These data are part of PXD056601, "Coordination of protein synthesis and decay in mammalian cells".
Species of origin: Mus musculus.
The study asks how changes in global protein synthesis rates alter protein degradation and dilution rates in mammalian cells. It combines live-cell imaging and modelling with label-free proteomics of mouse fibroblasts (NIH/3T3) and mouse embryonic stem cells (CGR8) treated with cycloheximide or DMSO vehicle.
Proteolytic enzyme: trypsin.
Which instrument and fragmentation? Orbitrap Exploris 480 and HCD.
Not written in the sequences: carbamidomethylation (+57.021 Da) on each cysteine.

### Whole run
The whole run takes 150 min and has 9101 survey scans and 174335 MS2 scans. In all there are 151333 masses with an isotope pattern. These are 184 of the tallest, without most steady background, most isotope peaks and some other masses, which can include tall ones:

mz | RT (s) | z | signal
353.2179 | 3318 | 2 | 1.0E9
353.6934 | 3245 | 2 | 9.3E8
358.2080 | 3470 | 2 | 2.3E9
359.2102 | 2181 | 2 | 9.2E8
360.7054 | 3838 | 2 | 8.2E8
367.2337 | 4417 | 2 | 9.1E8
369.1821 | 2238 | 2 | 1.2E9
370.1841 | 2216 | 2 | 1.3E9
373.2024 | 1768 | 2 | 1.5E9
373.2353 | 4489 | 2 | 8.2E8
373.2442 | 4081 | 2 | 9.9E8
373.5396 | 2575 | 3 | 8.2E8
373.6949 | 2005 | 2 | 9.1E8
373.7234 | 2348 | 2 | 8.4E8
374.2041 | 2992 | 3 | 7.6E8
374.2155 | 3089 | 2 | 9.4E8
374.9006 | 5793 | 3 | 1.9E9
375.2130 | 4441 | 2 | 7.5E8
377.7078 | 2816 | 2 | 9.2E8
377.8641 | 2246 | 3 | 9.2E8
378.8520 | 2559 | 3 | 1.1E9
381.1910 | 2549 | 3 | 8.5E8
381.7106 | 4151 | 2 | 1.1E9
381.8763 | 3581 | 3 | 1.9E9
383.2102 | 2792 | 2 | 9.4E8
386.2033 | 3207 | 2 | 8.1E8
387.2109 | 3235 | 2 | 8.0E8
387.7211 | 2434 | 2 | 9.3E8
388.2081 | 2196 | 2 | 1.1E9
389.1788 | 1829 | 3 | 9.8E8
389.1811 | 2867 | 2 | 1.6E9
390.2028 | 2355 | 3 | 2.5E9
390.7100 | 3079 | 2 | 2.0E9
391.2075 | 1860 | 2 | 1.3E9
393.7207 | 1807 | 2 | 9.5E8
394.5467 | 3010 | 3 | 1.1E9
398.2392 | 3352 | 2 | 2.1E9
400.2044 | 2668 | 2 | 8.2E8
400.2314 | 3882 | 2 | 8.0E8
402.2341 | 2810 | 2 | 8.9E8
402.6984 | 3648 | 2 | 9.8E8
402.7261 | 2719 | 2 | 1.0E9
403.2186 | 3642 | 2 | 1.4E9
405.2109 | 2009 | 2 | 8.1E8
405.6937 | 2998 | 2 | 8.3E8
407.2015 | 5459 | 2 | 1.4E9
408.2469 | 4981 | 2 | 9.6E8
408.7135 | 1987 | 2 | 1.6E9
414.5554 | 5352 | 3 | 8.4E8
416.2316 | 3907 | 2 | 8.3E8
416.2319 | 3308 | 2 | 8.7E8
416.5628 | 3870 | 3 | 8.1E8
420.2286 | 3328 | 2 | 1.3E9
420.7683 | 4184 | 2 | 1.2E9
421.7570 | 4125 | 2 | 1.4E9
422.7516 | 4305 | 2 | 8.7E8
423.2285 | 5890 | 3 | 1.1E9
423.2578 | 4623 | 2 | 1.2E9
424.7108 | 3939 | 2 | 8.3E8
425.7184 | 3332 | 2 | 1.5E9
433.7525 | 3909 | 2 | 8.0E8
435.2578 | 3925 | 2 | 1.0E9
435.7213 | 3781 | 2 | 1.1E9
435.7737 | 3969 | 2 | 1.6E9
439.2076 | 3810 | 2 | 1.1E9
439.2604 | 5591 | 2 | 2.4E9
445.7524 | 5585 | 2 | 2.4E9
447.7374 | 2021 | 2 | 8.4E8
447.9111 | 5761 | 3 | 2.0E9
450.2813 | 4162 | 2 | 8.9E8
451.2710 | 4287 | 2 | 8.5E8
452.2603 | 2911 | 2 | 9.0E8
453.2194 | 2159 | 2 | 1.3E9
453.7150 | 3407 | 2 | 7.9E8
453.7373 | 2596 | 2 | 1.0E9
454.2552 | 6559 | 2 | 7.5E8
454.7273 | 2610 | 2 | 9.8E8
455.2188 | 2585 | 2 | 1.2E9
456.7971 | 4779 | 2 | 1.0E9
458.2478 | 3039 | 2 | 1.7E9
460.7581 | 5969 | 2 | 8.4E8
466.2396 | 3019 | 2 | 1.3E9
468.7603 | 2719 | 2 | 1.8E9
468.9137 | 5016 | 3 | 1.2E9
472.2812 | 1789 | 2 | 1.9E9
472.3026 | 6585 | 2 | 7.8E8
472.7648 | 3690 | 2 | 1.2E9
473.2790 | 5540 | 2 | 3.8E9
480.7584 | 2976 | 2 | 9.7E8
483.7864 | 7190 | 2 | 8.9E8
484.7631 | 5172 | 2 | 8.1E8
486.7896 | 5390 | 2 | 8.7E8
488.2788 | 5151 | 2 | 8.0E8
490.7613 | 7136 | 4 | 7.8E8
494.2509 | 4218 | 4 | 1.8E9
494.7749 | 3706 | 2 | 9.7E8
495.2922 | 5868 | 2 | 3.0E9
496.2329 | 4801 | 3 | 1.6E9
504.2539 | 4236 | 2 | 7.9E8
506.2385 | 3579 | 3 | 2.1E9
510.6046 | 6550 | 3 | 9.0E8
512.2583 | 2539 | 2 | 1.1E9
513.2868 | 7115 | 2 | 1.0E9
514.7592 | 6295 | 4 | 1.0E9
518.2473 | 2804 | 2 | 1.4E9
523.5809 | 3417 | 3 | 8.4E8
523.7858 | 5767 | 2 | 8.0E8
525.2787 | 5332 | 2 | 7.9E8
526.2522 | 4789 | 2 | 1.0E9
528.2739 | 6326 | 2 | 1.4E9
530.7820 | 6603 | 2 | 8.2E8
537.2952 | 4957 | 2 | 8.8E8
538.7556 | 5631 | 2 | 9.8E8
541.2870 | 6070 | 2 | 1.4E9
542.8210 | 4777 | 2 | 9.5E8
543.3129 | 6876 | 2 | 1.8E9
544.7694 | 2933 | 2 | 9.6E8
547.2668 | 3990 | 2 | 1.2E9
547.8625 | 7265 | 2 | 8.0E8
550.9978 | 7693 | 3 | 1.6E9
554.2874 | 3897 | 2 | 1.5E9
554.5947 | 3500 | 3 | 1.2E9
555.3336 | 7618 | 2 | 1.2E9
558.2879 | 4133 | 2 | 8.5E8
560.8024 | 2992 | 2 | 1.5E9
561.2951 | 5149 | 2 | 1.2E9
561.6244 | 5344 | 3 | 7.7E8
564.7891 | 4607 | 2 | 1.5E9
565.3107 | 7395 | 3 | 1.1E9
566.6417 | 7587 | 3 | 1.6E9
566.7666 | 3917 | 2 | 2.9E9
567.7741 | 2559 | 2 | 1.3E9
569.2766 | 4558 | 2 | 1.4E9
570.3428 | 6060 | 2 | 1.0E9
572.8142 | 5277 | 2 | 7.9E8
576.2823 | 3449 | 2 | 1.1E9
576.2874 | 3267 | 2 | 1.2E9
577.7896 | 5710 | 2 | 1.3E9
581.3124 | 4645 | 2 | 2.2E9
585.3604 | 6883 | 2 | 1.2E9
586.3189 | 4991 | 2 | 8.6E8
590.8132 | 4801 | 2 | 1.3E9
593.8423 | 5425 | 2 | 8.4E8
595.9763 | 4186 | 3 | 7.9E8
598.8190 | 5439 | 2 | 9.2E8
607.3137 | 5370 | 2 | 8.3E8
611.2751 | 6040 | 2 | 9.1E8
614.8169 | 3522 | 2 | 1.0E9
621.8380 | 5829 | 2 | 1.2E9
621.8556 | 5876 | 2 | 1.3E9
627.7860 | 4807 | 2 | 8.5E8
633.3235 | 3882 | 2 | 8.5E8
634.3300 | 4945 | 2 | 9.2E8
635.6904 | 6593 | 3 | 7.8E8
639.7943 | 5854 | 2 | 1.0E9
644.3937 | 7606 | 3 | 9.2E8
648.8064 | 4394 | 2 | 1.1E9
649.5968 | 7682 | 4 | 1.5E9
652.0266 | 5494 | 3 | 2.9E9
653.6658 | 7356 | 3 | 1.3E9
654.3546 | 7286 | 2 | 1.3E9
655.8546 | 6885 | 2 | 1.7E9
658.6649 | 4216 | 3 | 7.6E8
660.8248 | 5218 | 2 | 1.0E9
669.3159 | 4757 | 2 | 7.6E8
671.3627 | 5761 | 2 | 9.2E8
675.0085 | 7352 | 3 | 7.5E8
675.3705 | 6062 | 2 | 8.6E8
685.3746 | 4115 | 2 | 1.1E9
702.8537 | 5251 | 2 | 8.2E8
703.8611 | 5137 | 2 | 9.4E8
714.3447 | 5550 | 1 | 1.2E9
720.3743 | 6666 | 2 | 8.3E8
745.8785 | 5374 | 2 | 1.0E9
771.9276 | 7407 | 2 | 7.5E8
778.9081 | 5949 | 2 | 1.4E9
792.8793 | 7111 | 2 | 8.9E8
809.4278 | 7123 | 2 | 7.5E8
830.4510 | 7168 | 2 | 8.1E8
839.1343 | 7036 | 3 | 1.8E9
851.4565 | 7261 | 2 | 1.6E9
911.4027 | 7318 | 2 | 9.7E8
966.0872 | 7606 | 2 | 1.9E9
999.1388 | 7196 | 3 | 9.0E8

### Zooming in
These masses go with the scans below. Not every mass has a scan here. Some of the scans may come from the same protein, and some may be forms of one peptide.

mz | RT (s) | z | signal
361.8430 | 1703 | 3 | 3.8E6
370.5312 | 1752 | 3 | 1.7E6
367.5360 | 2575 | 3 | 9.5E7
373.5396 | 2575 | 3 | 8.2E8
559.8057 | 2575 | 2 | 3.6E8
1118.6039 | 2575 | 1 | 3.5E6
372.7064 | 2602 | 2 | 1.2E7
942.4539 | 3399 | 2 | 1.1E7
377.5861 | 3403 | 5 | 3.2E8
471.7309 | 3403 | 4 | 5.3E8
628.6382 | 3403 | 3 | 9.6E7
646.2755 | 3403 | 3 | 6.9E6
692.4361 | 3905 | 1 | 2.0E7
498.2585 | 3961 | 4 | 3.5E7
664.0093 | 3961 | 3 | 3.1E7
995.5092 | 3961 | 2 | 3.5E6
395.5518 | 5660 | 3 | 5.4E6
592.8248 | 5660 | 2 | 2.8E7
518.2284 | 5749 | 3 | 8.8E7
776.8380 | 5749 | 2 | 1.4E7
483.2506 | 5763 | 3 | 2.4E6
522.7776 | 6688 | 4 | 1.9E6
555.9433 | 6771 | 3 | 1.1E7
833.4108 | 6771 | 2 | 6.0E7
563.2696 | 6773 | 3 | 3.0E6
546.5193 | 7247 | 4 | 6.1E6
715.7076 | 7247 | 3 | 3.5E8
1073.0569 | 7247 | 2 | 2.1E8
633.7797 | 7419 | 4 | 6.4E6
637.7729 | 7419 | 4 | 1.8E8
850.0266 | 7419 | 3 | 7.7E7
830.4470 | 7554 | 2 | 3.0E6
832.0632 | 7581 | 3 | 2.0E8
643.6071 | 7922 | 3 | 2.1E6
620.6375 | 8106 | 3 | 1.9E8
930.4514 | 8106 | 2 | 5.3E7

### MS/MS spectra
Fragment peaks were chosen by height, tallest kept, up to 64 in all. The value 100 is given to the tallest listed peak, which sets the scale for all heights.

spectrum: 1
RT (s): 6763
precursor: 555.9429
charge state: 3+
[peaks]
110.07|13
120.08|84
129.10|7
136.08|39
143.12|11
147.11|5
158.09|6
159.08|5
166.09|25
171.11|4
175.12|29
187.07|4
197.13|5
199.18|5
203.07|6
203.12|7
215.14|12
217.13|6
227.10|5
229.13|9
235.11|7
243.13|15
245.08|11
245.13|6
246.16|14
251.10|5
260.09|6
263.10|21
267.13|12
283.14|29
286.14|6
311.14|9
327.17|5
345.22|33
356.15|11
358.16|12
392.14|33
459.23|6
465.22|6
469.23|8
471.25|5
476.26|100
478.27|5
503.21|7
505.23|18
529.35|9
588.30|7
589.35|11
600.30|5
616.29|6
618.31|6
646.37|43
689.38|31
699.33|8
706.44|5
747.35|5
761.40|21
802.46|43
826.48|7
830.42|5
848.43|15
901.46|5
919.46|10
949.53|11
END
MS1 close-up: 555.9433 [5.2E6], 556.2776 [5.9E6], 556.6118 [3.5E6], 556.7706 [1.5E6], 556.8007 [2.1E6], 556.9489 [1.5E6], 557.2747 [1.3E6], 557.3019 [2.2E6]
Interpretation: FDEILEASDGIMVAR 99%
Protein: Pyruvate kinase PKM (Pkm, P52480)
Assignments: imm. F (120.08), internal GI-CO (143.12), y1-NH3 (158.09), internal AS (159.08), internal GI (171.11), y1 (175.12), internal SD (203.07), internal EI-CO (215.14), y2-NH3 (229.13), a2 (235.11), internal EI (243.13), internal DE (245.08), y2 (246.16), internal SDG (260.09), b2 (263.10), internal DGI (286.14), y3 (345.22), internal DEI (358.16), b3 (392.14), y4 (476.26), b4 (505.23), y5 (589.35), b5 (618.31), y6 (646.37), b6 (747.35), y7 (761.40), y8-H2O (830.42), y8 (848.43), y9-H2O (901.46), y9 (919.46)
Likely also present: YFLCLQLR, charge 2, m/z 556.80; its peaks: b2 (311.14), y4 (529.35), y5 (689.38), y6 (802.46), y7 (949.53)

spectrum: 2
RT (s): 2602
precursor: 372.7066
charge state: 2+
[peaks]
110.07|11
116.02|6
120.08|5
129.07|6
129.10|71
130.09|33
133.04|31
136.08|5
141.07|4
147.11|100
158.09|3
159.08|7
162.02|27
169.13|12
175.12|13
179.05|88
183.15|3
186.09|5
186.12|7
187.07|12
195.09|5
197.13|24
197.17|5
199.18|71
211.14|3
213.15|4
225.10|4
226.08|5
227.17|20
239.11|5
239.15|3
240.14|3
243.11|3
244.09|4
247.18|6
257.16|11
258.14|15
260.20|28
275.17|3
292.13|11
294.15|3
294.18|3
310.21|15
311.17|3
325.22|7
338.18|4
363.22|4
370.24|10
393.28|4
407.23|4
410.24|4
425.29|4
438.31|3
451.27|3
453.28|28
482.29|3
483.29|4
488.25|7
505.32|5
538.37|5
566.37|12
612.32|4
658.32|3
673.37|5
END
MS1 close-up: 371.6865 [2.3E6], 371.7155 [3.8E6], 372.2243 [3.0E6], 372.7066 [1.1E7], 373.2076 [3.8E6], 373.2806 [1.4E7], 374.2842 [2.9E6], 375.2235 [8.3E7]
Interpretation: AGKPVIC 95%
Protein: Pyruvate kinase PKM (Pkm, P52480)
Assignments: b2 (129.07), imm. C(cam) (133.04), y1 (179.05), b3-H2O (239.15), b3-NH3 (240.14), b3 (257.16), b6-NH3 2+ (275.17), y2 (292.13), internal PVI (310.21), internal KPV (325.22), a5 (425.29), internal KPVI (438.31), b5 (453.28), y4 (488.25), a6 (538.37), b6 (566.37), y6 (673.37)

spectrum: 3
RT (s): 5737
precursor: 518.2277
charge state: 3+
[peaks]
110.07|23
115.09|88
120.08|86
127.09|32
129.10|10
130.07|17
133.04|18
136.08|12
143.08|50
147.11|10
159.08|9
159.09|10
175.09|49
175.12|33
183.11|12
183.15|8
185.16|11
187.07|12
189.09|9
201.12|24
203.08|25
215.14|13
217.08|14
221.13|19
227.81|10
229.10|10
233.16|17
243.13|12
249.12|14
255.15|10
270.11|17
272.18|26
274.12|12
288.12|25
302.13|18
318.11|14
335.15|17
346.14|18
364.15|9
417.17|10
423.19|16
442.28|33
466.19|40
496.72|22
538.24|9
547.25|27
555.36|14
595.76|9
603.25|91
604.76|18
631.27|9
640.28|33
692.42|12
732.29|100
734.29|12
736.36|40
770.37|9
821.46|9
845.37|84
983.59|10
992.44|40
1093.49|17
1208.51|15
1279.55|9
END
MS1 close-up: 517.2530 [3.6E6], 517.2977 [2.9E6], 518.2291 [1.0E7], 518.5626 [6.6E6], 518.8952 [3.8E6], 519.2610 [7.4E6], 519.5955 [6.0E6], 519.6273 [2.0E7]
Interpretation: AAMADTFLEHMCR 99%
Protein: Pyruvate kinase PKM (Pkm, P52480)
Assignments: imm. H (110.07), a2 (115.09), imm. F (120.08), imm. C(cam) (133.04), b2 (143.08), internal AD-CO (159.08), internal AM-CO (175.09), y1 (175.12), internal AD (187.07), internal DT-CO (189.09), internal AM (203.08), internal LE-CO (215.14), internal DT (217.08), internal TF-CO (221.13), internal LE (243.13), internal TF (249.12), internal ADT-H2O (270.11), b3 (274.12), internal ADT (288.12), y4 2+ (302.13), y2 (335.15), internal DTF-H2O (346.14), internal DTF (364.15), y6 2+ (423.19), y3 (466.19), y7 2+ (496.72), y8-H2O 2+ (538.24), y8 2+ (547.25), y9-H2O 2+ (595.76), y4 (603.25), y9 2+ (604.76), y10-H2O 2+ (631.27), y10 2+ (640.28), y5 (732.29), y6 (845.37), y7 (992.44), y8 (1093.49), y9 (1208.51), y10 (1279.55)

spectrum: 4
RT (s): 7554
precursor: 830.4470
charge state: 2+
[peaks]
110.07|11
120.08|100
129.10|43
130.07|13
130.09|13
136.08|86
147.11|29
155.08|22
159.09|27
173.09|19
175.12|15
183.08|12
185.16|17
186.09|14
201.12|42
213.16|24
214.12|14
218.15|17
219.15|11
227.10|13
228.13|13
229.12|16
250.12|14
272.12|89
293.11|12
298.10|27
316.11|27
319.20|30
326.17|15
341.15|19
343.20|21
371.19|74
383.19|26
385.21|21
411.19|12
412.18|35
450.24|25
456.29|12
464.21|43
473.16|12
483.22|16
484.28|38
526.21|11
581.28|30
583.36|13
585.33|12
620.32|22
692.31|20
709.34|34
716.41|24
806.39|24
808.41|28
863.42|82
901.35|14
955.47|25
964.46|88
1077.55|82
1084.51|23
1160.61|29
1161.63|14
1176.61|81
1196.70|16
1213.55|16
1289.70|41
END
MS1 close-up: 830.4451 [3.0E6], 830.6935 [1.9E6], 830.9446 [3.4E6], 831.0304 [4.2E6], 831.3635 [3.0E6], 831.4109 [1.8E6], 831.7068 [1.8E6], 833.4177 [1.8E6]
Interpretation: GDVVIVLTGWRPGSGF 99%
Protein: Pyruvate kinase PKM (Pkm, P52480)
Assignments: imm. F (120.08), internal PG (155.08), imm. W (159.09), internal VI-CO (185.16), internal VI (213.16), b3 (272.12), a4 (343.20), b4 (371.19), y5 (464.21), b5 (484.28), y6 (620.32), y7 (806.39), y8 (863.42), y9 (964.46), y10 (1077.55), y11 (1176.61), y12 (1289.70)

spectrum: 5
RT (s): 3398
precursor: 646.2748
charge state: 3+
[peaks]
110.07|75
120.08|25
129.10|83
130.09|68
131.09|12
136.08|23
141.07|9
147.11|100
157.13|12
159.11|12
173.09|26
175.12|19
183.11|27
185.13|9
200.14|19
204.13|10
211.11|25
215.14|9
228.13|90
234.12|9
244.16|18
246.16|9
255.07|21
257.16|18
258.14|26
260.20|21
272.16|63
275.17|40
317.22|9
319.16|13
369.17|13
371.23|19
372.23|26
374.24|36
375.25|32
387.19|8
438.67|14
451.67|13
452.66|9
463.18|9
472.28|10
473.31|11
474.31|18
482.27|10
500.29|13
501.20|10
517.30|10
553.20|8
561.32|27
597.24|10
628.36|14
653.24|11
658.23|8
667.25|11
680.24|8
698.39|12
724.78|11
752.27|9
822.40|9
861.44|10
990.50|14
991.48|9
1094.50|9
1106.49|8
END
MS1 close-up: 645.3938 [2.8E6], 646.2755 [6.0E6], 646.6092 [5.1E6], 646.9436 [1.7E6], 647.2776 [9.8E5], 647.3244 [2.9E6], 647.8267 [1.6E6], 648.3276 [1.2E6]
Interpretation: LNFSHGTHEYHAETIK with an iron(III) ion in place of three protons (+52.911 Da); the site is not settled 40%
Protein: Pyruvate kinase PKM (Pkm, P52480), if the peptide is right
Assignments: imm. H (110.07), imm. F (120.08), y1-H2O (129.10), y1-NH3 (130.09), imm. Y (136.08), y1 (147.11), a2 (200.14), b2-NH3 (211.11), internal TI (215.14), b2 (228.13), y2 (260.20), y5-H2O 2+ (272.16), y5 (561.32), b11-NH3 2+ (680.24), y7 (861.44)

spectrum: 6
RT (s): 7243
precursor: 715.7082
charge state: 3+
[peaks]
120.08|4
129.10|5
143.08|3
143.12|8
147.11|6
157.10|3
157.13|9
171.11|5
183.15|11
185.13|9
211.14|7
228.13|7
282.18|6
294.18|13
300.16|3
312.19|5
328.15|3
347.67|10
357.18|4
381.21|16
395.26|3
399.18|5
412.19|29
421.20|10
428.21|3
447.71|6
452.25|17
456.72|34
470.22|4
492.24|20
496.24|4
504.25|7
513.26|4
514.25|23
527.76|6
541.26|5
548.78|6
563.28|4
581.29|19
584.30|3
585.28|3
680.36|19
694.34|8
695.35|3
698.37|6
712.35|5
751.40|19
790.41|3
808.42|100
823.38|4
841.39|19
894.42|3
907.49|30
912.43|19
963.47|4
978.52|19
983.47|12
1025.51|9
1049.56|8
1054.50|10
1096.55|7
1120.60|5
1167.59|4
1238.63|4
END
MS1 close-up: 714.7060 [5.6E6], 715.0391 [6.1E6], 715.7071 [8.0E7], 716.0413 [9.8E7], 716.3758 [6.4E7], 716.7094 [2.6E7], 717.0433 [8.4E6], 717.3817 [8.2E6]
Interpretation: LAPITSDPTEAAAVGAVEASFK 99%
Protein: Pyruvate kinase PKM (Pkm, P52480)
Assignments: imm. F (120.08), y1-H2O (129.10), internal AA (143.08), internal AV-CO (143.12), y1 (147.11), internal VG (157.10), a2 (157.13), internal AV (171.11), internal PI-CO (183.15), b2 (185.13), internal PI (211.14), internal AVG (228.13), b3 (282.18), y2 (294.18), internal AVE (300.16), internal PIT (312.19), internal PTE (328.15), internal GAVE (357.18), y3 (381.21), b4 (395.26), y4 (452.25), internal PTEAA (470.22), internal PITSD (514.25), internal PTEAAA (541.26), y5-H2O (563.28), y5 (581.29), y6 (680.36), b7 (698.37), y7 (751.40), y8-H2O (790.41), y8 (808.42), y9 (907.49), y10 (978.52), b10 (1025.51), y11 (1049.56), b11 (1096.55), y12 (1120.60), b12 (1167.59), b13 (1238.63)

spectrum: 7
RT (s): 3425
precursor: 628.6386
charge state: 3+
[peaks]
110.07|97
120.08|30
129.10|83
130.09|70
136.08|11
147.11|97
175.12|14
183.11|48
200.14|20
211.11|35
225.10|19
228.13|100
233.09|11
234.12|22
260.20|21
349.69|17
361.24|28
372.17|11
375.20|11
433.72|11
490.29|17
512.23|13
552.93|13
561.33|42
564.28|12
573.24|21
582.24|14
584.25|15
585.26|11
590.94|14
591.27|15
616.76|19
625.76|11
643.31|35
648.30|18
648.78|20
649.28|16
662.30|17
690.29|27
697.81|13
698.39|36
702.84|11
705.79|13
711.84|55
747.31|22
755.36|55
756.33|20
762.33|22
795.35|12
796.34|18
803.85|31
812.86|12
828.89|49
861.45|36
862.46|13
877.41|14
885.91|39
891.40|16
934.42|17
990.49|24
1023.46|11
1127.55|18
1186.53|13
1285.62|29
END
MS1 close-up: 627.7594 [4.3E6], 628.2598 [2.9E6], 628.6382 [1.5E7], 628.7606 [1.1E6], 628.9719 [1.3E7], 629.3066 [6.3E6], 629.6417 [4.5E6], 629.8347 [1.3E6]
Interpretation: LNFSHGTHEYHAETIK 99%
Protein: Pyruvate kinase PKM (Pkm, P52480)
Assignments: imm. H (110.07), imm. F (120.08), y1-H2O (129.10), y1-NH3 (130.09), imm. Y (136.08), y1 (147.11), a2 (200.14), b2-NH3 (211.11), internal SH (225.10), b2 (228.13), y2 (260.20), y6 2+ (349.69), y3 (361.24), internal FSH (372.17), b3 (375.20), y4 (490.29), b9 2+ (512.23), y14 3+ (552.93), y5 (561.33), y9 2+ (564.28), y15 3+ (590.94), y11 2+ (643.31), b11 2+ (662.30), b12 2+ (697.81), y12-H2O 2+ (702.84), y12 2+ (711.84), y13 2+ (755.36), b13 2+ (762.33), b14-H2O 2+ (803.85), b14 2+ (812.86), y14 2+ (828.89), y7 (861.45), y15 2+ (885.91), y8 (990.49), b9 (1023.46), y9 (1127.55), b10 (1186.53), y11 (1285.62)

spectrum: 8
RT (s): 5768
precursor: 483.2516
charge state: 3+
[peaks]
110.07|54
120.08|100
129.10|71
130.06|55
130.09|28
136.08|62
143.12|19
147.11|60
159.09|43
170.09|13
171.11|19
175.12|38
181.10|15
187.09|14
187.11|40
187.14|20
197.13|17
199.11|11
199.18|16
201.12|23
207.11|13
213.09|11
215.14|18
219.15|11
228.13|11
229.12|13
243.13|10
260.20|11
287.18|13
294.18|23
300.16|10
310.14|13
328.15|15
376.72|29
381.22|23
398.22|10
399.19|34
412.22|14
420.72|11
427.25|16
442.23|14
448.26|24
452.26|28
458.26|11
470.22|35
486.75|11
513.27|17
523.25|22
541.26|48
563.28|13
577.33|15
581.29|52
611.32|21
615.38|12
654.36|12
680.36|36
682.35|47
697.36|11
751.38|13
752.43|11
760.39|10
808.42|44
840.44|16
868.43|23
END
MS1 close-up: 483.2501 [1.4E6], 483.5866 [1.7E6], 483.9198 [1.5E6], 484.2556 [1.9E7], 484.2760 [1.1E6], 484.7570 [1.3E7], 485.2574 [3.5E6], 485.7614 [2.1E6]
Relative to scan 6, the neutral mass is about 697.37 Da lighter. Recurring here: scan 6's y1, y2, y3, y4, y5, y6 and y8. Shifted by that mass: scan 6's b10 to 328.15 (b3 here), b11 to 399.19 (b4 here), b12 to 470.22 (b5 here), b13 to 541.26 (b6 here).
Interpretation: PTEAAAVGAVEASFK 99%
Protein: Pyruvate kinase PKM (Pkm, P52480)
Assignments: imm. F (120.08), y1-H2O (129.10), y1-NH3 (130.09), y1 (147.11), a2 (171.11), b2-H2O (181.10), b2 (199.11), internal VE-CO (201.12), internal AVG (228.13), internal VE (229.12), y2 (294.18), a3 (300.16), b3-H2O (310.14), b3 (328.15), y3 (381.22), b4 (399.19), a5 (442.23), y4 (452.26), b5 (470.22), a6 (513.27), b6-H2O (523.25), b6 (541.26), y5-H2O (563.28), y5 (581.29), y6 (680.36), b8 (697.36), y8 (808.42)

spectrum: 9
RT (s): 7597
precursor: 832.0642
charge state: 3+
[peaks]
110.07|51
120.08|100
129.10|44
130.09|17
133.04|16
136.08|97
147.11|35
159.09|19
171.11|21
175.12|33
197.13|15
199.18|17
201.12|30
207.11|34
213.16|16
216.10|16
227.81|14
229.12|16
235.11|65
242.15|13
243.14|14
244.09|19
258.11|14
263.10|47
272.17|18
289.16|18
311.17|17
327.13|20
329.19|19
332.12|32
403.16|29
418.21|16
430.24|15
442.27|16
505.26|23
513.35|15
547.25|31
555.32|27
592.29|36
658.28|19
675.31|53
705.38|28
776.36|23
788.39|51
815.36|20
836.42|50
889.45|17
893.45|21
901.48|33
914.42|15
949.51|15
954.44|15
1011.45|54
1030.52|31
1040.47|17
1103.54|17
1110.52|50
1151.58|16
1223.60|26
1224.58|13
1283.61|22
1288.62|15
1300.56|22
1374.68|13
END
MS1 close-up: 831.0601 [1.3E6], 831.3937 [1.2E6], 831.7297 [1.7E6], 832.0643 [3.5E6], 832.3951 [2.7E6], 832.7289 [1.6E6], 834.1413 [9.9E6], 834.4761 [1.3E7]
Interpretation: AEGSDVANAVLDGADCIMLSGETAK 90%
Protein: Pyruvate kinase PKM (Pkm, P52480)
Assignments: y1-H2O (129.10), y1-NH3 (130.09), imm. C(cam) (133.04), y1 (147.11), y2-NH3 (201.12), internal DGA (244.09), b3 (258.11), b4-H2O (327.13), y5 (505.26), y6 (592.29), y7 (705.38), b9 (815.36), y8 (836.42), b10 (914.42), y9 (949.51), y22-NH3 2+ (1110.52), y11 (1224.58)
Likely also present: DFSALESQLQDTQELLQEENR, charge 3, m/z 831.73; its peaks: y1 (175.12), b2 (263.10), y2 (289.16), y3 (418.21), y4 (547.25), y5 (675.31), y6 (788.39), y7 (901.48), y8 (1030.52)

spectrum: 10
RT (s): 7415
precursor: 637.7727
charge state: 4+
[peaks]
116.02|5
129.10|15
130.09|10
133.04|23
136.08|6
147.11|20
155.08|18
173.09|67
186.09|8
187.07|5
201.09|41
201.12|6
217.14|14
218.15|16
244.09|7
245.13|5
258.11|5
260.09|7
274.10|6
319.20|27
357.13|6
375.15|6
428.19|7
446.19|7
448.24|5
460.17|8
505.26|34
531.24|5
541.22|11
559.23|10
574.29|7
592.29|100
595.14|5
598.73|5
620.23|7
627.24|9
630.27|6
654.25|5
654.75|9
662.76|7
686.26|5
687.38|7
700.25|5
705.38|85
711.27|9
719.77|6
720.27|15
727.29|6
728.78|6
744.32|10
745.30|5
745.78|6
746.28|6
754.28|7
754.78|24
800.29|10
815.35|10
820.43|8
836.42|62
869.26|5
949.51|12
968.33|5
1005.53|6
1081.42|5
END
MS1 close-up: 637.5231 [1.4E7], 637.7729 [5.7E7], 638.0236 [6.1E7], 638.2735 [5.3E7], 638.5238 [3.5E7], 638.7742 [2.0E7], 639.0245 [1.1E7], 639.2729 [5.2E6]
Relative to scan 9, the neutral mass is about 53.89 Da heavier. Recurring here: that scan's b3, b9, y1, y5, y6 and y7.
Interpretation: AEGSDVANAVLDGADCIM(ox)LSGETAK + a calcium ion in place of two protons (+37.947 Da) (site open) 90%
Protein: Pyruvate kinase PKM (Pkm, P52480)
Assignments: y1-H2O (129.10), y1-NH3 (130.09), imm. C(cam) (133.04), y1 (147.11), a2 (173.09), internal AN (186.09), internal EG (187.07), b2 (201.09), y2-NH3 (201.12), y2 (218.15), internal DGA (244.09), b3 (258.11), internal GSD (260.09), y3 (319.20), internal SGET (375.15), y4 (448.24), b5 (460.17), y5 (505.26), a6 (531.24), b6-H2O (541.22), b6 (559.23), y6-H2O (574.29), y6 (592.29), b7 (630.27), y7 (705.38), b8-NH3 (727.29), b8 (744.32), b9 (815.35)

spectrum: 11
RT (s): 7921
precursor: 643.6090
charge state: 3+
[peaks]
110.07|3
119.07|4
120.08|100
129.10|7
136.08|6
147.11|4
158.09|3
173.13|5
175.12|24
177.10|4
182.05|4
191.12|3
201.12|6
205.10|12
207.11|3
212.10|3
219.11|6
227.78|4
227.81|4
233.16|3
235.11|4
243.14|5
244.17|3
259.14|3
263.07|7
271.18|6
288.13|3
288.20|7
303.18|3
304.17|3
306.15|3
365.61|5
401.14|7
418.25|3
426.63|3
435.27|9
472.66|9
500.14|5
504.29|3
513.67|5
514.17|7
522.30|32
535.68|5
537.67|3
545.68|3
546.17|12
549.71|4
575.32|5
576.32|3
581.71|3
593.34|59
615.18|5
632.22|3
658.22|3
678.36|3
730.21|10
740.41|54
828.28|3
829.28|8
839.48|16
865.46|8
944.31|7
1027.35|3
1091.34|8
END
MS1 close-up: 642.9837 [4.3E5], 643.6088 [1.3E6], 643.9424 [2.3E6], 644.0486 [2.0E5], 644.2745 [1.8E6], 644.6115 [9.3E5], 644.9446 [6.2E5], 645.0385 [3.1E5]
Interpretation: FGVEQDVDM(ox)VFASFIR with an iron(III) ion in place of three protons (+52.911 Da); the site is not settled 90%
Protein: Pyruvate kinase PKM (Pkm, P52480)
Assignments: imm. F (120.08), y1-NH3 (158.09), y1 (175.12), a2 (177.10), internal FA-CO (191.12), b2 (205.10), internal SF-CO (207.11), internal FA (219.11), internal SF (235.11), internal DM(ox) (263.07), y2-NH3 (271.18), internal FAS-H2O (288.13), y2 (288.20), b3 (304.17), internal FAS (306.15), y3-NH3 (418.25), y3 (435.27), y4-H2O (504.29), y4 (522.30), y5-H2O (575.32), y5-NH3 (576.32), y5 (593.34), y6 (740.41), y7 (839.48)

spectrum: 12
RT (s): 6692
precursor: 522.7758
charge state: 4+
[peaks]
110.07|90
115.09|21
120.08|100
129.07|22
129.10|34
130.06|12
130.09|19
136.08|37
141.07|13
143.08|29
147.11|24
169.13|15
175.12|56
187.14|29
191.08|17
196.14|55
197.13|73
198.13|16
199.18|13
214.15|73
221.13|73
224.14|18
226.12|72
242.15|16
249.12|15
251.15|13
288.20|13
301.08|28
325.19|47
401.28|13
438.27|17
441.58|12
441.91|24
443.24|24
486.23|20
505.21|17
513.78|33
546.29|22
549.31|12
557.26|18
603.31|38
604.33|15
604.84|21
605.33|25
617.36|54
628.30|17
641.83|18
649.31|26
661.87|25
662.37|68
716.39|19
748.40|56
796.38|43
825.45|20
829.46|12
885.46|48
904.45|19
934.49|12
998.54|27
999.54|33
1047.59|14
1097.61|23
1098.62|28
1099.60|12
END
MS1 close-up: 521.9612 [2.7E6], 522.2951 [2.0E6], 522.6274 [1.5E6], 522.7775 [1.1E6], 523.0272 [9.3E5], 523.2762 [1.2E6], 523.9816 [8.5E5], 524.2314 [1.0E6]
Interpretation: REAEAAIYHLQLFEELR 95%
Protein: Pyruvate kinase PKM (Pkm, P52480)
Assignments: imm. H (110.07), imm. F (120.08), imm. Y (136.08), y1 (175.12), y2 (288.20), b4 (486.23), y4 (546.29), b5 (557.26), b6 (628.30), b11 2+ (641.83), b8 (904.45), y7 (934.49), y8 (1047.59)

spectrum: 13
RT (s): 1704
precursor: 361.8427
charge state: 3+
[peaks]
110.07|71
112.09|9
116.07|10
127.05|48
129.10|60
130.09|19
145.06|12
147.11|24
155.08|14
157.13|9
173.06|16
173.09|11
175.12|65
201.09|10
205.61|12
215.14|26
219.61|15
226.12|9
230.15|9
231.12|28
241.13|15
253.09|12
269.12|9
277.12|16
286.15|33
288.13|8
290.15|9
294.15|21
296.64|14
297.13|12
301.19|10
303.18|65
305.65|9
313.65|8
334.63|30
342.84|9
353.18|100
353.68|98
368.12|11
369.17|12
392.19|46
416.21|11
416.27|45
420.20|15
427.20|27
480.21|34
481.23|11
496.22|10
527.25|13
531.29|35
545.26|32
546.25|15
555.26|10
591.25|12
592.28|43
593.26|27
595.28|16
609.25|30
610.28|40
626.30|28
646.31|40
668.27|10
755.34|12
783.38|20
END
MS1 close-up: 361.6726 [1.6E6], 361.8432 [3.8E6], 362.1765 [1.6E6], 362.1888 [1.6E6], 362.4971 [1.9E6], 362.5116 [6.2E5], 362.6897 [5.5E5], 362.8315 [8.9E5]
Interpretation: GDKHDDLQR 99%
Protein: Replication termination factor 2 (Rtf2, Q99K95)
Assignments: imm. H (110.07), imm. R-NH3 (112.09), a2 (145.06), b2 (173.06), y1 (175.12), b4 2+ (219.61), b5 2+ (277.12), y2-NH3 (286.15), y2 (303.18), b6 2+ (334.63), y8 3+ (342.84), internal HDD (368.12), y6 2+ (392.19), b4-H2O (420.20), y4 (531.29), y5 (646.31), b6 (668.27), y6 (783.38)

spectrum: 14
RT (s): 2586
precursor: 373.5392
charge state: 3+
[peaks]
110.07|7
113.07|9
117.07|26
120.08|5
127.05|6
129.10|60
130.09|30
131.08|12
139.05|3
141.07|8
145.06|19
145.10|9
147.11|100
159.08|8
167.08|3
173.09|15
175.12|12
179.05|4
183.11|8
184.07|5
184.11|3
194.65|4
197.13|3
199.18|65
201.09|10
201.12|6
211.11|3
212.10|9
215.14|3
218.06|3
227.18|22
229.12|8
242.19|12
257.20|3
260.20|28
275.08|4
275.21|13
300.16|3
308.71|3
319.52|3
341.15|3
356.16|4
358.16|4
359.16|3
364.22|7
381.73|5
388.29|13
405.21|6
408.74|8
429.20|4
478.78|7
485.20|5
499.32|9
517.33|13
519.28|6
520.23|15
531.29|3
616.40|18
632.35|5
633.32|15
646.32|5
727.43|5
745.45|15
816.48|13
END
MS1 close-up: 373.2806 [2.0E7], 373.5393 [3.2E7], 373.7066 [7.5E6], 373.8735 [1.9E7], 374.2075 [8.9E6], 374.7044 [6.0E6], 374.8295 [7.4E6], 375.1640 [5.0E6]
Interpretation: GSGTAEVELKK 99%
Protein: Pyruvate kinase PKM (Pkm, P52480)
Assignments: a2 (117.07), b2-H2O (127.05), y1-H2O (129.10), y1-NH3 (130.09), internal GT-CO (131.08), internal GT-H2O (141.07), b2 (145.06), internal TA-CO (145.10), y1 (147.11), internal GT (159.08), internal TA (173.09), b3-H2O (184.07), y3 2+ (194.65), internal AE (201.09), internal EV-CO (201.12), internal EV-H2O (211.11), internal EV (229.12), internal LK (242.19), y2-H2O (257.20), y2 (275.21), internal AEV (300.16), y5 2+ (308.71), b5-H2O (356.16), internal EVE (358.16), internal GTAE (359.16), y6-H2O 2+ (364.22), y3 (388.29), y7 2+ (408.74), internal AEVE (429.20), y9-H2O 2+ (478.78), b6-H2O (485.20), y4-H2O (499.32), y4 (517.33), y10 2+ (531.29), y5 (616.40), y6-H2O (727.43), y6 (745.45), y7 (816.48)

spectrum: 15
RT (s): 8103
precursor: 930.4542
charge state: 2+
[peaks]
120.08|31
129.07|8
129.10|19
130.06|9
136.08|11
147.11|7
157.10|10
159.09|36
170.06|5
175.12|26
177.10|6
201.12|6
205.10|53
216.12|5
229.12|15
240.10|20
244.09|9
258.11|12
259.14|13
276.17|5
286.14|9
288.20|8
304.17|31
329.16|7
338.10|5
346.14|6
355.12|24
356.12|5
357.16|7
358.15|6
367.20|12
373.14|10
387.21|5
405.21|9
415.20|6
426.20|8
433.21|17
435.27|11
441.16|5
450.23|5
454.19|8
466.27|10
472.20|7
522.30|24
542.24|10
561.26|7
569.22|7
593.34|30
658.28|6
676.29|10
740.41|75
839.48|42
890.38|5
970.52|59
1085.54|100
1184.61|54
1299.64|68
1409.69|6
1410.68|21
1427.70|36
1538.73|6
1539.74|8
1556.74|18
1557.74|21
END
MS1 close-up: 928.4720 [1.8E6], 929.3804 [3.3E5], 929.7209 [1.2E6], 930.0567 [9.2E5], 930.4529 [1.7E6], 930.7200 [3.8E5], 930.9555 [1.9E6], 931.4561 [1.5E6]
Compared with scan 11, the neutral mass is about 68.91 Da lighter. Recurring here: scan 11's b3, y1, y2, y3, y4, y5, y6 and y7.
Interpretation: FGVEQDVDMVFASFIR 99%
Protein: Pyruvate kinase PKM (Pkm, P52480)
Assignments: imm. F (120.08), internal GV-CO (129.10), internal GV (157.10), y1 (175.12), a2 (177.10), internal VE-CO (201.12), b2 (205.10), internal VE (229.12), internal EQ-H2O (240.10), internal QD (244.09), internal EQ (258.11), a3 (276.17), internal GVE (286.14), y2 (288.20), b3 (304.17), internal VDM (346.14), internal EQD-H2O (355.12), internal EQD (373.14), a4 (405.21), b4-H2O (415.20), b4 (433.21), y3 (435.27), internal VEQD (472.20), y4 (522.30), b5 (561.26), y5 (593.34), b6-H2O (658.28), b6 (676.29), y6 (740.41), y7 (839.48), b8 (890.38), y8 (970.52), y9 (1085.54), y10 (1184.61), y11 (1299.64), y12-H2O (1409.69), y12-NH3 (1410.68), y12 (1427.70), y13-H2O (1538.73), y13-H2O isotope (1539.74), y13 (1556.74), y13 isotope (1557.74)

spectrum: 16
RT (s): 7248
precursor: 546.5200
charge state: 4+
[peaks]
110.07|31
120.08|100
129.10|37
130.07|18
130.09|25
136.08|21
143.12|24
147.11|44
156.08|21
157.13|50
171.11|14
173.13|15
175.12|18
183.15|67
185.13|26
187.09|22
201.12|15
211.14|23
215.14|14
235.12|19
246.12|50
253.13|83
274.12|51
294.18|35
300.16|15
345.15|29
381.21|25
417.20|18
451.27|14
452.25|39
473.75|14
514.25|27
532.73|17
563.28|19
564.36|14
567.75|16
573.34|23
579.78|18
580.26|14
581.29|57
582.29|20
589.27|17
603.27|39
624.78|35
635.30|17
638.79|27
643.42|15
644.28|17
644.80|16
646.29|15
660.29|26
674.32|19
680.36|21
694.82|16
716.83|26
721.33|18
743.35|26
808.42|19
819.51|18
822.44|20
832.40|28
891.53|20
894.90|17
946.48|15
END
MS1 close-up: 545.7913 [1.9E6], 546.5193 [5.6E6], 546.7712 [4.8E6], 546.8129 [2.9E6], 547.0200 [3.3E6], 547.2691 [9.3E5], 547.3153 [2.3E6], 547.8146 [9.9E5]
Against scan 6, the neutral mass is about 37.95 Da heavier. Recurring here: scan 6's b2, y1, y2, y3, y4, y5, y6 and y8.
Interpretation: LAPITSDPTEAAAVGAVEASFK and a potassium ion in place of a proton (+37.956 Da), position not fixed by the fragments 90%
Protein: Pyruvate kinase PKM (Pkm, P52480)
Assignments: imm. F (120.08), y1-H2O (129.10), y1-NH3 (130.09), y1 (147.11), a2 (157.13), b2 (185.13), y2 (294.18), internal AVE (300.16), y3 (381.21), y4 (452.25), internal PITSD (514.25), y5-H2O (563.28), y5 (581.29), y13-H2O 2+ (635.30), y6 (680.36), y14 2+ (694.82), y15 2+ (743.35), y8 (808.42), y18 2+ (894.90)

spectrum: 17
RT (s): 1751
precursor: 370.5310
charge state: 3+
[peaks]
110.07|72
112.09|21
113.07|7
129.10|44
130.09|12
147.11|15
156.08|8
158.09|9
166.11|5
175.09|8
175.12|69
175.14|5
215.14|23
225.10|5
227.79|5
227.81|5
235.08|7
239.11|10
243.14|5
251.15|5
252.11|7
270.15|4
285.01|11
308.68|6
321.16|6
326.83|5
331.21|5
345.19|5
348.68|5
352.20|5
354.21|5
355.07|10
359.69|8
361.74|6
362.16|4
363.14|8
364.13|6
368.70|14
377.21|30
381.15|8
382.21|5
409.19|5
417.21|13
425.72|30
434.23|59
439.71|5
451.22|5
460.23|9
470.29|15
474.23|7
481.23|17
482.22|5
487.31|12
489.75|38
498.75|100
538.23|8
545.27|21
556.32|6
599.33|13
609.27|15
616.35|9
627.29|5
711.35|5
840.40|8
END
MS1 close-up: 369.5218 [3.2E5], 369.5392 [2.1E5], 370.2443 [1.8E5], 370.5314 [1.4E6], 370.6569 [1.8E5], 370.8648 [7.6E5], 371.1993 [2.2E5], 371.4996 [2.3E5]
Interpretation: IENHEGVRR 99%
Protein: Pyruvate kinase PKM (Pkm, P52480)
Assignments: imm. H (110.07), imm. R-NH3 (112.09), y1-NH3 (158.09), y2 2+ (166.11), y1 (175.12), a2 (215.14), b2 (243.14), internal NH (252.11), y5 2+ (308.68), internal ENH-H2O (363.14), y6-NH3 2+ (368.70), y6 2+ (377.21), internal ENH (381.15), y7-NH3 2+ (425.72), y7 2+ (434.23), y4 (487.31), y8-H2O 2+ (489.75), y8 2+ (498.75), y5-NH3 (599.33), y5 (616.35)

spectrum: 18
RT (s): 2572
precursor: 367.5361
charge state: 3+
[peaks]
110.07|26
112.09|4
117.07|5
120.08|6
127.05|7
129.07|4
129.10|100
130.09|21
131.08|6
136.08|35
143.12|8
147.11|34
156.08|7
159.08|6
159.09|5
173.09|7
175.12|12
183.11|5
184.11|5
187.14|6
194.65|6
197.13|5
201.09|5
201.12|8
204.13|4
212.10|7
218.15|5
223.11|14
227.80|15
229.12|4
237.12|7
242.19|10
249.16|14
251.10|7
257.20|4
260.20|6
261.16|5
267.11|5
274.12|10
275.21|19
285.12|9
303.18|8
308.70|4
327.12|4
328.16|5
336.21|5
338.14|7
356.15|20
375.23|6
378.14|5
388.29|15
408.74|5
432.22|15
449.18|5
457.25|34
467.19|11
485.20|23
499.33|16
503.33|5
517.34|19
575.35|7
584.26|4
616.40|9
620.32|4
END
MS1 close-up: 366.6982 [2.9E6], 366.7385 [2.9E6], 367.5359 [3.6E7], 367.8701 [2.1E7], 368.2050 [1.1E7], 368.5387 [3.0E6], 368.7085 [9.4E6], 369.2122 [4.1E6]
Interpretation: GS(-h2o)GTAEVELKK 45% or GSGT(-h2o)AEVELKK 40%
The fragments leave the site open.
Protein: Pyruvate kinase PKM (Pkm, P52480)
Assignments, taking the likeliest candidate: b2 (127.05), y1-H2O (129.10), y1-NH3 (130.09), y1 (147.11), a3 (156.08), y3 2+ (194.65), b4-H2O (267.11), y2 (275.21), b4 (285.12), y5 2+ (308.70), b5-H2O (338.14), b5 (356.15), y3 (388.29), y7 2+ (408.74), b6-H2O (467.19), b6 (485.20), y4-H2O (499.33), y4 (517.34), b7 (584.26), y5 (616.40)

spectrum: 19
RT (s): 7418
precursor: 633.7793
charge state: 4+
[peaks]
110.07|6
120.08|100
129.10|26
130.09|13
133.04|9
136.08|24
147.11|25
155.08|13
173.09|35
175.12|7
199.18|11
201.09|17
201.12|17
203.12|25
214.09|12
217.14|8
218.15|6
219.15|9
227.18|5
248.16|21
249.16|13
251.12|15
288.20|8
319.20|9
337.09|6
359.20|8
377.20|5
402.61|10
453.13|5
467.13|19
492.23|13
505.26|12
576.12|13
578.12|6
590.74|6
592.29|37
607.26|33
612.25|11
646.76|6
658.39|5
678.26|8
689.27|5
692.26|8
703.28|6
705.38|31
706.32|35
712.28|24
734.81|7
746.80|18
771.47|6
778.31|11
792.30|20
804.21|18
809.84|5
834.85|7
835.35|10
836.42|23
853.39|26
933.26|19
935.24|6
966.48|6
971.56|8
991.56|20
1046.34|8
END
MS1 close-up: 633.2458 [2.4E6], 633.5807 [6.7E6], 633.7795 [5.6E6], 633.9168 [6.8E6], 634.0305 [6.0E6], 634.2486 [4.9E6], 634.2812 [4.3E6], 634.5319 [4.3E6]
Interpretation: AEGSDVANAVLDGADCIMLSGETAK with a potassium ion in place of a proton (+37.956 Da); the site is not settled 40%
Protein: Pyruvate kinase PKM (Pkm, P52480), if the peptide is right
Assignments: y1-H2O (129.10), y1-NH3 (130.09), imm. C(cam) (133.04), y1 (147.11), a2 (173.09), b2 (201.09), y2-NH3 (201.12), y2 (218.15), y3 (319.20), y5 (505.26), y6 (592.29), y7 (705.38), y15 2+ (809.84), y8 (836.42)

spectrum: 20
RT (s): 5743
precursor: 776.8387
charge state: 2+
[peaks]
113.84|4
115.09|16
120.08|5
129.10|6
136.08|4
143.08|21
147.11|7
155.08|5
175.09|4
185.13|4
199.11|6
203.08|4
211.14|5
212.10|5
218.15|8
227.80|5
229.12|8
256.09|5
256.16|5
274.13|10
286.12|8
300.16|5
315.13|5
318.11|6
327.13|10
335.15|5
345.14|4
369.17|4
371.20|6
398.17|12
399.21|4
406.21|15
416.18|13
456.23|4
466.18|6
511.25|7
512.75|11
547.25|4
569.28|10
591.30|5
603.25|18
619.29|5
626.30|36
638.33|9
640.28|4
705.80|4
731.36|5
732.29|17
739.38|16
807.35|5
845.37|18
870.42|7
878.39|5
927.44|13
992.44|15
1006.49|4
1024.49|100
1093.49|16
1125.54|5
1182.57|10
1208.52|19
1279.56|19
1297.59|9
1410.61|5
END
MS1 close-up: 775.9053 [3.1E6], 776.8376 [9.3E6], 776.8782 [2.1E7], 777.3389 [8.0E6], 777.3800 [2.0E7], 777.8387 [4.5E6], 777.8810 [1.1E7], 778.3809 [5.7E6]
The same neutral mass as scan 3, in a different charge state and at about the same time. Recurring here: scan 3's y5, y6, y7, y8, y8 2+, y9, y10 and y10 2+.
Interpretation: AAMADTFLEHMCR 99%
Protein: Pyruvate kinase PKM (Pkm, P52480)
Assignments: a2 (115.09), imm. F (120.08), b2 (143.08), b3 (274.13), internal MAD (318.11), y2 (335.15), y8 2+ (547.25), y4 (603.25), y10 2+ (640.28), y11 2+ (705.80), y5 (732.29), y6 (845.37), y7 (992.44), y8 (1093.49), y9 (1208.52), y10 (1279.56), y11 (1410.61)

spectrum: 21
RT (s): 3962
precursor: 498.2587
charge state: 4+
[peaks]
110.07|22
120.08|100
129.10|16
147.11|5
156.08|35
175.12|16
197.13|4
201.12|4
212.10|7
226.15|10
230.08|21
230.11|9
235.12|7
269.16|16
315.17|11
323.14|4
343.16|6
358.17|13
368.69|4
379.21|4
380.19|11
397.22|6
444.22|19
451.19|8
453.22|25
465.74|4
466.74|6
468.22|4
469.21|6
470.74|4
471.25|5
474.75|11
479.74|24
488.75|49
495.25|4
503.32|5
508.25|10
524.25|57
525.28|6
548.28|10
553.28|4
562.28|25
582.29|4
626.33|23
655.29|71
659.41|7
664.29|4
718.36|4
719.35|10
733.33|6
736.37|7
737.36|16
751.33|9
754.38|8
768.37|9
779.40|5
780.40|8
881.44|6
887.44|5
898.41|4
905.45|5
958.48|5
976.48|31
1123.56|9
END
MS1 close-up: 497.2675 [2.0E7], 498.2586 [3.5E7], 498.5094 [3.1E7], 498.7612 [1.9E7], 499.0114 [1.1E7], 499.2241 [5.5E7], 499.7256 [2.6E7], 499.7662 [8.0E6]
Interpretation: PKPHSEAGTAFIQTQQLH 98%
Protein: Pyruvate kinase PKM (Pkm, P52480)
Assignments: imm. H (110.07), imm. F (120.08), y1 (156.08), internal QT-H2O (212.10), b2 (226.15), internal QT (230.11), internal PH (235.12), y2 (269.16), internal QTQ (358.17), y6-H2O 2+ (368.69), y3-H2O (379.21), y3-NH3 (380.19), y3 (397.22), b9-H2O 2+ (444.22), internal PHSE (451.19), b9 2+ (453.22), b10-H2O 2+ (479.74), b10 2+ (488.75), y4-NH3 (508.25), y4 (525.28), b11-H2O 2+ (553.28), b11 2+ (562.28), y5 (626.33), y6-H2O (736.37), y6-NH3 (737.36), y6 (754.38), b9-H2O (887.44), b9 (905.45), b10-H2O (958.48), b10 (976.48), b11 (1123.56)

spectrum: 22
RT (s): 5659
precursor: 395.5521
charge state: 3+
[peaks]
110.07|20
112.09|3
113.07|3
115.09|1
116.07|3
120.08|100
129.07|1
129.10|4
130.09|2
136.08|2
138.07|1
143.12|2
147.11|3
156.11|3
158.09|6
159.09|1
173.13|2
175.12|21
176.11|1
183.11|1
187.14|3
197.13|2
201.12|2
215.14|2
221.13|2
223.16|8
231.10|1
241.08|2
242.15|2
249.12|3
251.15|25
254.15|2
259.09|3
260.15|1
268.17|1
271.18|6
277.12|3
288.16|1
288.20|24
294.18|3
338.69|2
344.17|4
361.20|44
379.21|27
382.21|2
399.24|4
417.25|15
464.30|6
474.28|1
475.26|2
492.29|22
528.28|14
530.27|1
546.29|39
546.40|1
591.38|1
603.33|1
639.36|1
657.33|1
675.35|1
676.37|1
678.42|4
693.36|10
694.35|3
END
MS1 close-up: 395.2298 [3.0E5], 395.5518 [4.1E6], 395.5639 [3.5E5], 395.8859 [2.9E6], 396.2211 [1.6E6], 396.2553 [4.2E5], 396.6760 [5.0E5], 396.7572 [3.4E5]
Compared with scan 12, the neutral mass is about 903.44 Da lighter. Recurring here: scan 12's y1, y2 and y4.
Interpretation: HLQLFEELR 99%
Protein: Pyruvate kinase PKM (Pkm, P52480)
Assignments: imm. H (110.07), imm. R-NH3 (112.09), imm. F (120.08), y1-NH3 (158.09), y1 (175.12), a2 (223.16), internal EE-CO (231.10), internal EE-H2O (241.08), internal LQ (242.15), internal FE-CO (249.12), b2 (251.15), internal EE (259.09), y2-NH3 (271.18), internal FE (277.12), y2 (288.20), b3-H2O (361.20), b3 (379.21), y3-H2O (399.24), y3 (417.25), a4 (464.30), b4-H2O (474.28), b4-NH3 (475.26), b4 (492.29), y4-H2O (528.28), y4 (546.29), b5 (639.36), y5-H2O (675.35), y5 (693.36)

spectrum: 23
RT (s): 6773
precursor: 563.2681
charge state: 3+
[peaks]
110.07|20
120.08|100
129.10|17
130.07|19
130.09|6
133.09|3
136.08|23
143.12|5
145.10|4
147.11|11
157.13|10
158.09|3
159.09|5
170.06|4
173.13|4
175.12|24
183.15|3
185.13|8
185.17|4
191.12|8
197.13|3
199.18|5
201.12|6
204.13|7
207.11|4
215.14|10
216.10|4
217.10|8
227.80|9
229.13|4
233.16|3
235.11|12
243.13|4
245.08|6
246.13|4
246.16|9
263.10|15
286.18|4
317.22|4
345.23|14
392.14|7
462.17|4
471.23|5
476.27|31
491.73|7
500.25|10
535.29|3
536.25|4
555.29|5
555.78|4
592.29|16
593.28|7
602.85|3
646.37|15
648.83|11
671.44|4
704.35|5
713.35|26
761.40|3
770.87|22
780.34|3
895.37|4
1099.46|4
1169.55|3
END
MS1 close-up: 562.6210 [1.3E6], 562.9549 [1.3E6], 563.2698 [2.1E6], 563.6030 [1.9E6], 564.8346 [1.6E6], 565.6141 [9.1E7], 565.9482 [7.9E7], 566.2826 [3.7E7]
Relative to scan 1, the neutral mass is about 21.98 Da heavier. The peaks in common include that scan's b2, b3, y1, y2, y3, y4, y6 and y7.
Interpretation: FDEILEASDGIMVAR with a sodium ion in place of a proton (+21.982 Da) (unlocalised) 90%
Protein: Pyruvate kinase PKM (Pkm, P52480)
Assignments: imm. F (120.08), y1-NH3 (158.09), y1 (175.12), internal EI-CO (215.14), y2-NH3 (229.13), a2 (235.11), internal EI (243.13), internal DE (245.08), y2 (246.16), b2 (263.10), y3 (345.23), b3 (392.14), y4 (476.27), y11 2+ (592.29), y6 (646.37), y12 2+ (648.83), y13-H2O 2+ (704.35), y13 2+ (713.35), y7 (761.40), y14 2+ (770.87), b10 (1099.46)

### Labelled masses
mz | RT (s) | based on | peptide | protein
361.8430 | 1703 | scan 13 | GDKHDDLQR | Rtf2
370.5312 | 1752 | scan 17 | IENHEGVRR | Pkm
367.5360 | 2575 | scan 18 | GS(-h2o)GTAEVELKK (site uncertain) | Pkm
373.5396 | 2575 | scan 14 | GSGTAEVELKK | Pkm
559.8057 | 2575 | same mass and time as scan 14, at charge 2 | GSGTAEVELKK | Pkm
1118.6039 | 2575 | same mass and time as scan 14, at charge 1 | GSGTAEVELKK | Pkm
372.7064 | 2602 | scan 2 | AGKPVIC | Pkm
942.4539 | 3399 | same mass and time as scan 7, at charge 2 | LNFSHGTHEYHAETIK | Pkm
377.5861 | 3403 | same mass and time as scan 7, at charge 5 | LNFSHGTHEYHAETIK | Pkm
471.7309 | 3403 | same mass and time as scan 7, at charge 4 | LNFSHGTHEYHAETIK | Pkm
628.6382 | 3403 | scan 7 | LNFSHGTHEYHAETIK | Pkm
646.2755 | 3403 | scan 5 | LNFSHGTHEYHAETIK with an iron(III) ion in place of three protons (+52.911 Da); the site is not settled (only a guess) | Pkm, if the peptide is right
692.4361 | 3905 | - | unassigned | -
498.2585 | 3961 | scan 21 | PKPHSEAGTAFIQTQQLH | Pkm
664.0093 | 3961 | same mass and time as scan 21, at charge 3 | PKPHSEAGTAFIQTQQLH | Pkm
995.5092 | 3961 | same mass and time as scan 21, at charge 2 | PKPHSEAGTAFIQTQQLH | Pkm
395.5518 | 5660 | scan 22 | HLQLFEELR | Pkm
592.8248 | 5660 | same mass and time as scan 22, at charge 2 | HLQLFEELR | Pkm
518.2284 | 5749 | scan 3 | AAMADTFLEHMCR | Pkm
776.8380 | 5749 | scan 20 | AAMADTFLEHMCR | Pkm
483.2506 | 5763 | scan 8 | PTEAAAVGAVEASFK | Pkm
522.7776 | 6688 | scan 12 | REAEAAIYHLQLFEELR | Pkm
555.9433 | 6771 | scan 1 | FDEILEASDGIMVAR | Pkm
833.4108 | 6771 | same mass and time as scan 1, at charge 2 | FDEILEASDGIMVAR | Pkm
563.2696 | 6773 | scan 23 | FDEILEASDGIMVAR and a sodium ion in place of a proton (+21.982 Da), position not fixed by the fragments | Pkm
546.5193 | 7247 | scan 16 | LAPITSDPTEAAAVGAVEASFK + a potassium ion in place of a proton (+37.956 Da) (site open) | Pkm
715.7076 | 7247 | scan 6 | LAPITSDPTEAAAVGAVEASFK | Pkm
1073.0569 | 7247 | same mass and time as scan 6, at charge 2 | LAPITSDPTEAAAVGAVEASFK | Pkm
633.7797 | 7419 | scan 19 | AEGSDVANAVLDGADCIMLSGETAK and a potassium ion in place of a proton (+37.956 Da), position not fixed by the fragments (only a guess) | Pkm, if the peptide is right
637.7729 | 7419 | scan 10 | AEGSDVANAVLDGADCIM(ox)LSGETAK plus a calcium ion in place of two protons (+37.947 Da), site not determined | Pkm
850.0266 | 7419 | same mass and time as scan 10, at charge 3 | AEGSDVANAVLDGADCIM(ox)LSGETAK and a calcium ion in place of two protons (+37.947 Da), position not fixed by the fragments | Pkm
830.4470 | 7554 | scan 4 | GDVVIVLTGWRPGSGF | Pkm
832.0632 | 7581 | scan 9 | AEGSDVANAVLDGADCIMLSGETAK | Pkm
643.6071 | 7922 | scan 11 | FGVEQDVDM(ox)VFASFIR with an iron(III) ion in place of three protons (+52.911 Da); the site is not settled | Pkm
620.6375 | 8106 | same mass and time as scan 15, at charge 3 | FGVEQDVDMVFASFIR | Pkm
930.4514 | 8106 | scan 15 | FGVEQDVDMVFASFIR | Pkm

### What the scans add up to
- Scans 1, 2, 3, 4, 6, 7, 8, 9, 10, 11, 12, 14, 15, 16, 17, 18, 20, 21, 22 and 23: 14 peptides of Pyruvate kinase PKM (Pkm, P52480). These scans cover residues 2-32, 74-89, 126-136, 231-246, 271-294, 320-326, 343-367, 383-399, 401-422 and 506-521 of its 531 residues. Scans 5 and 19 may belong here too.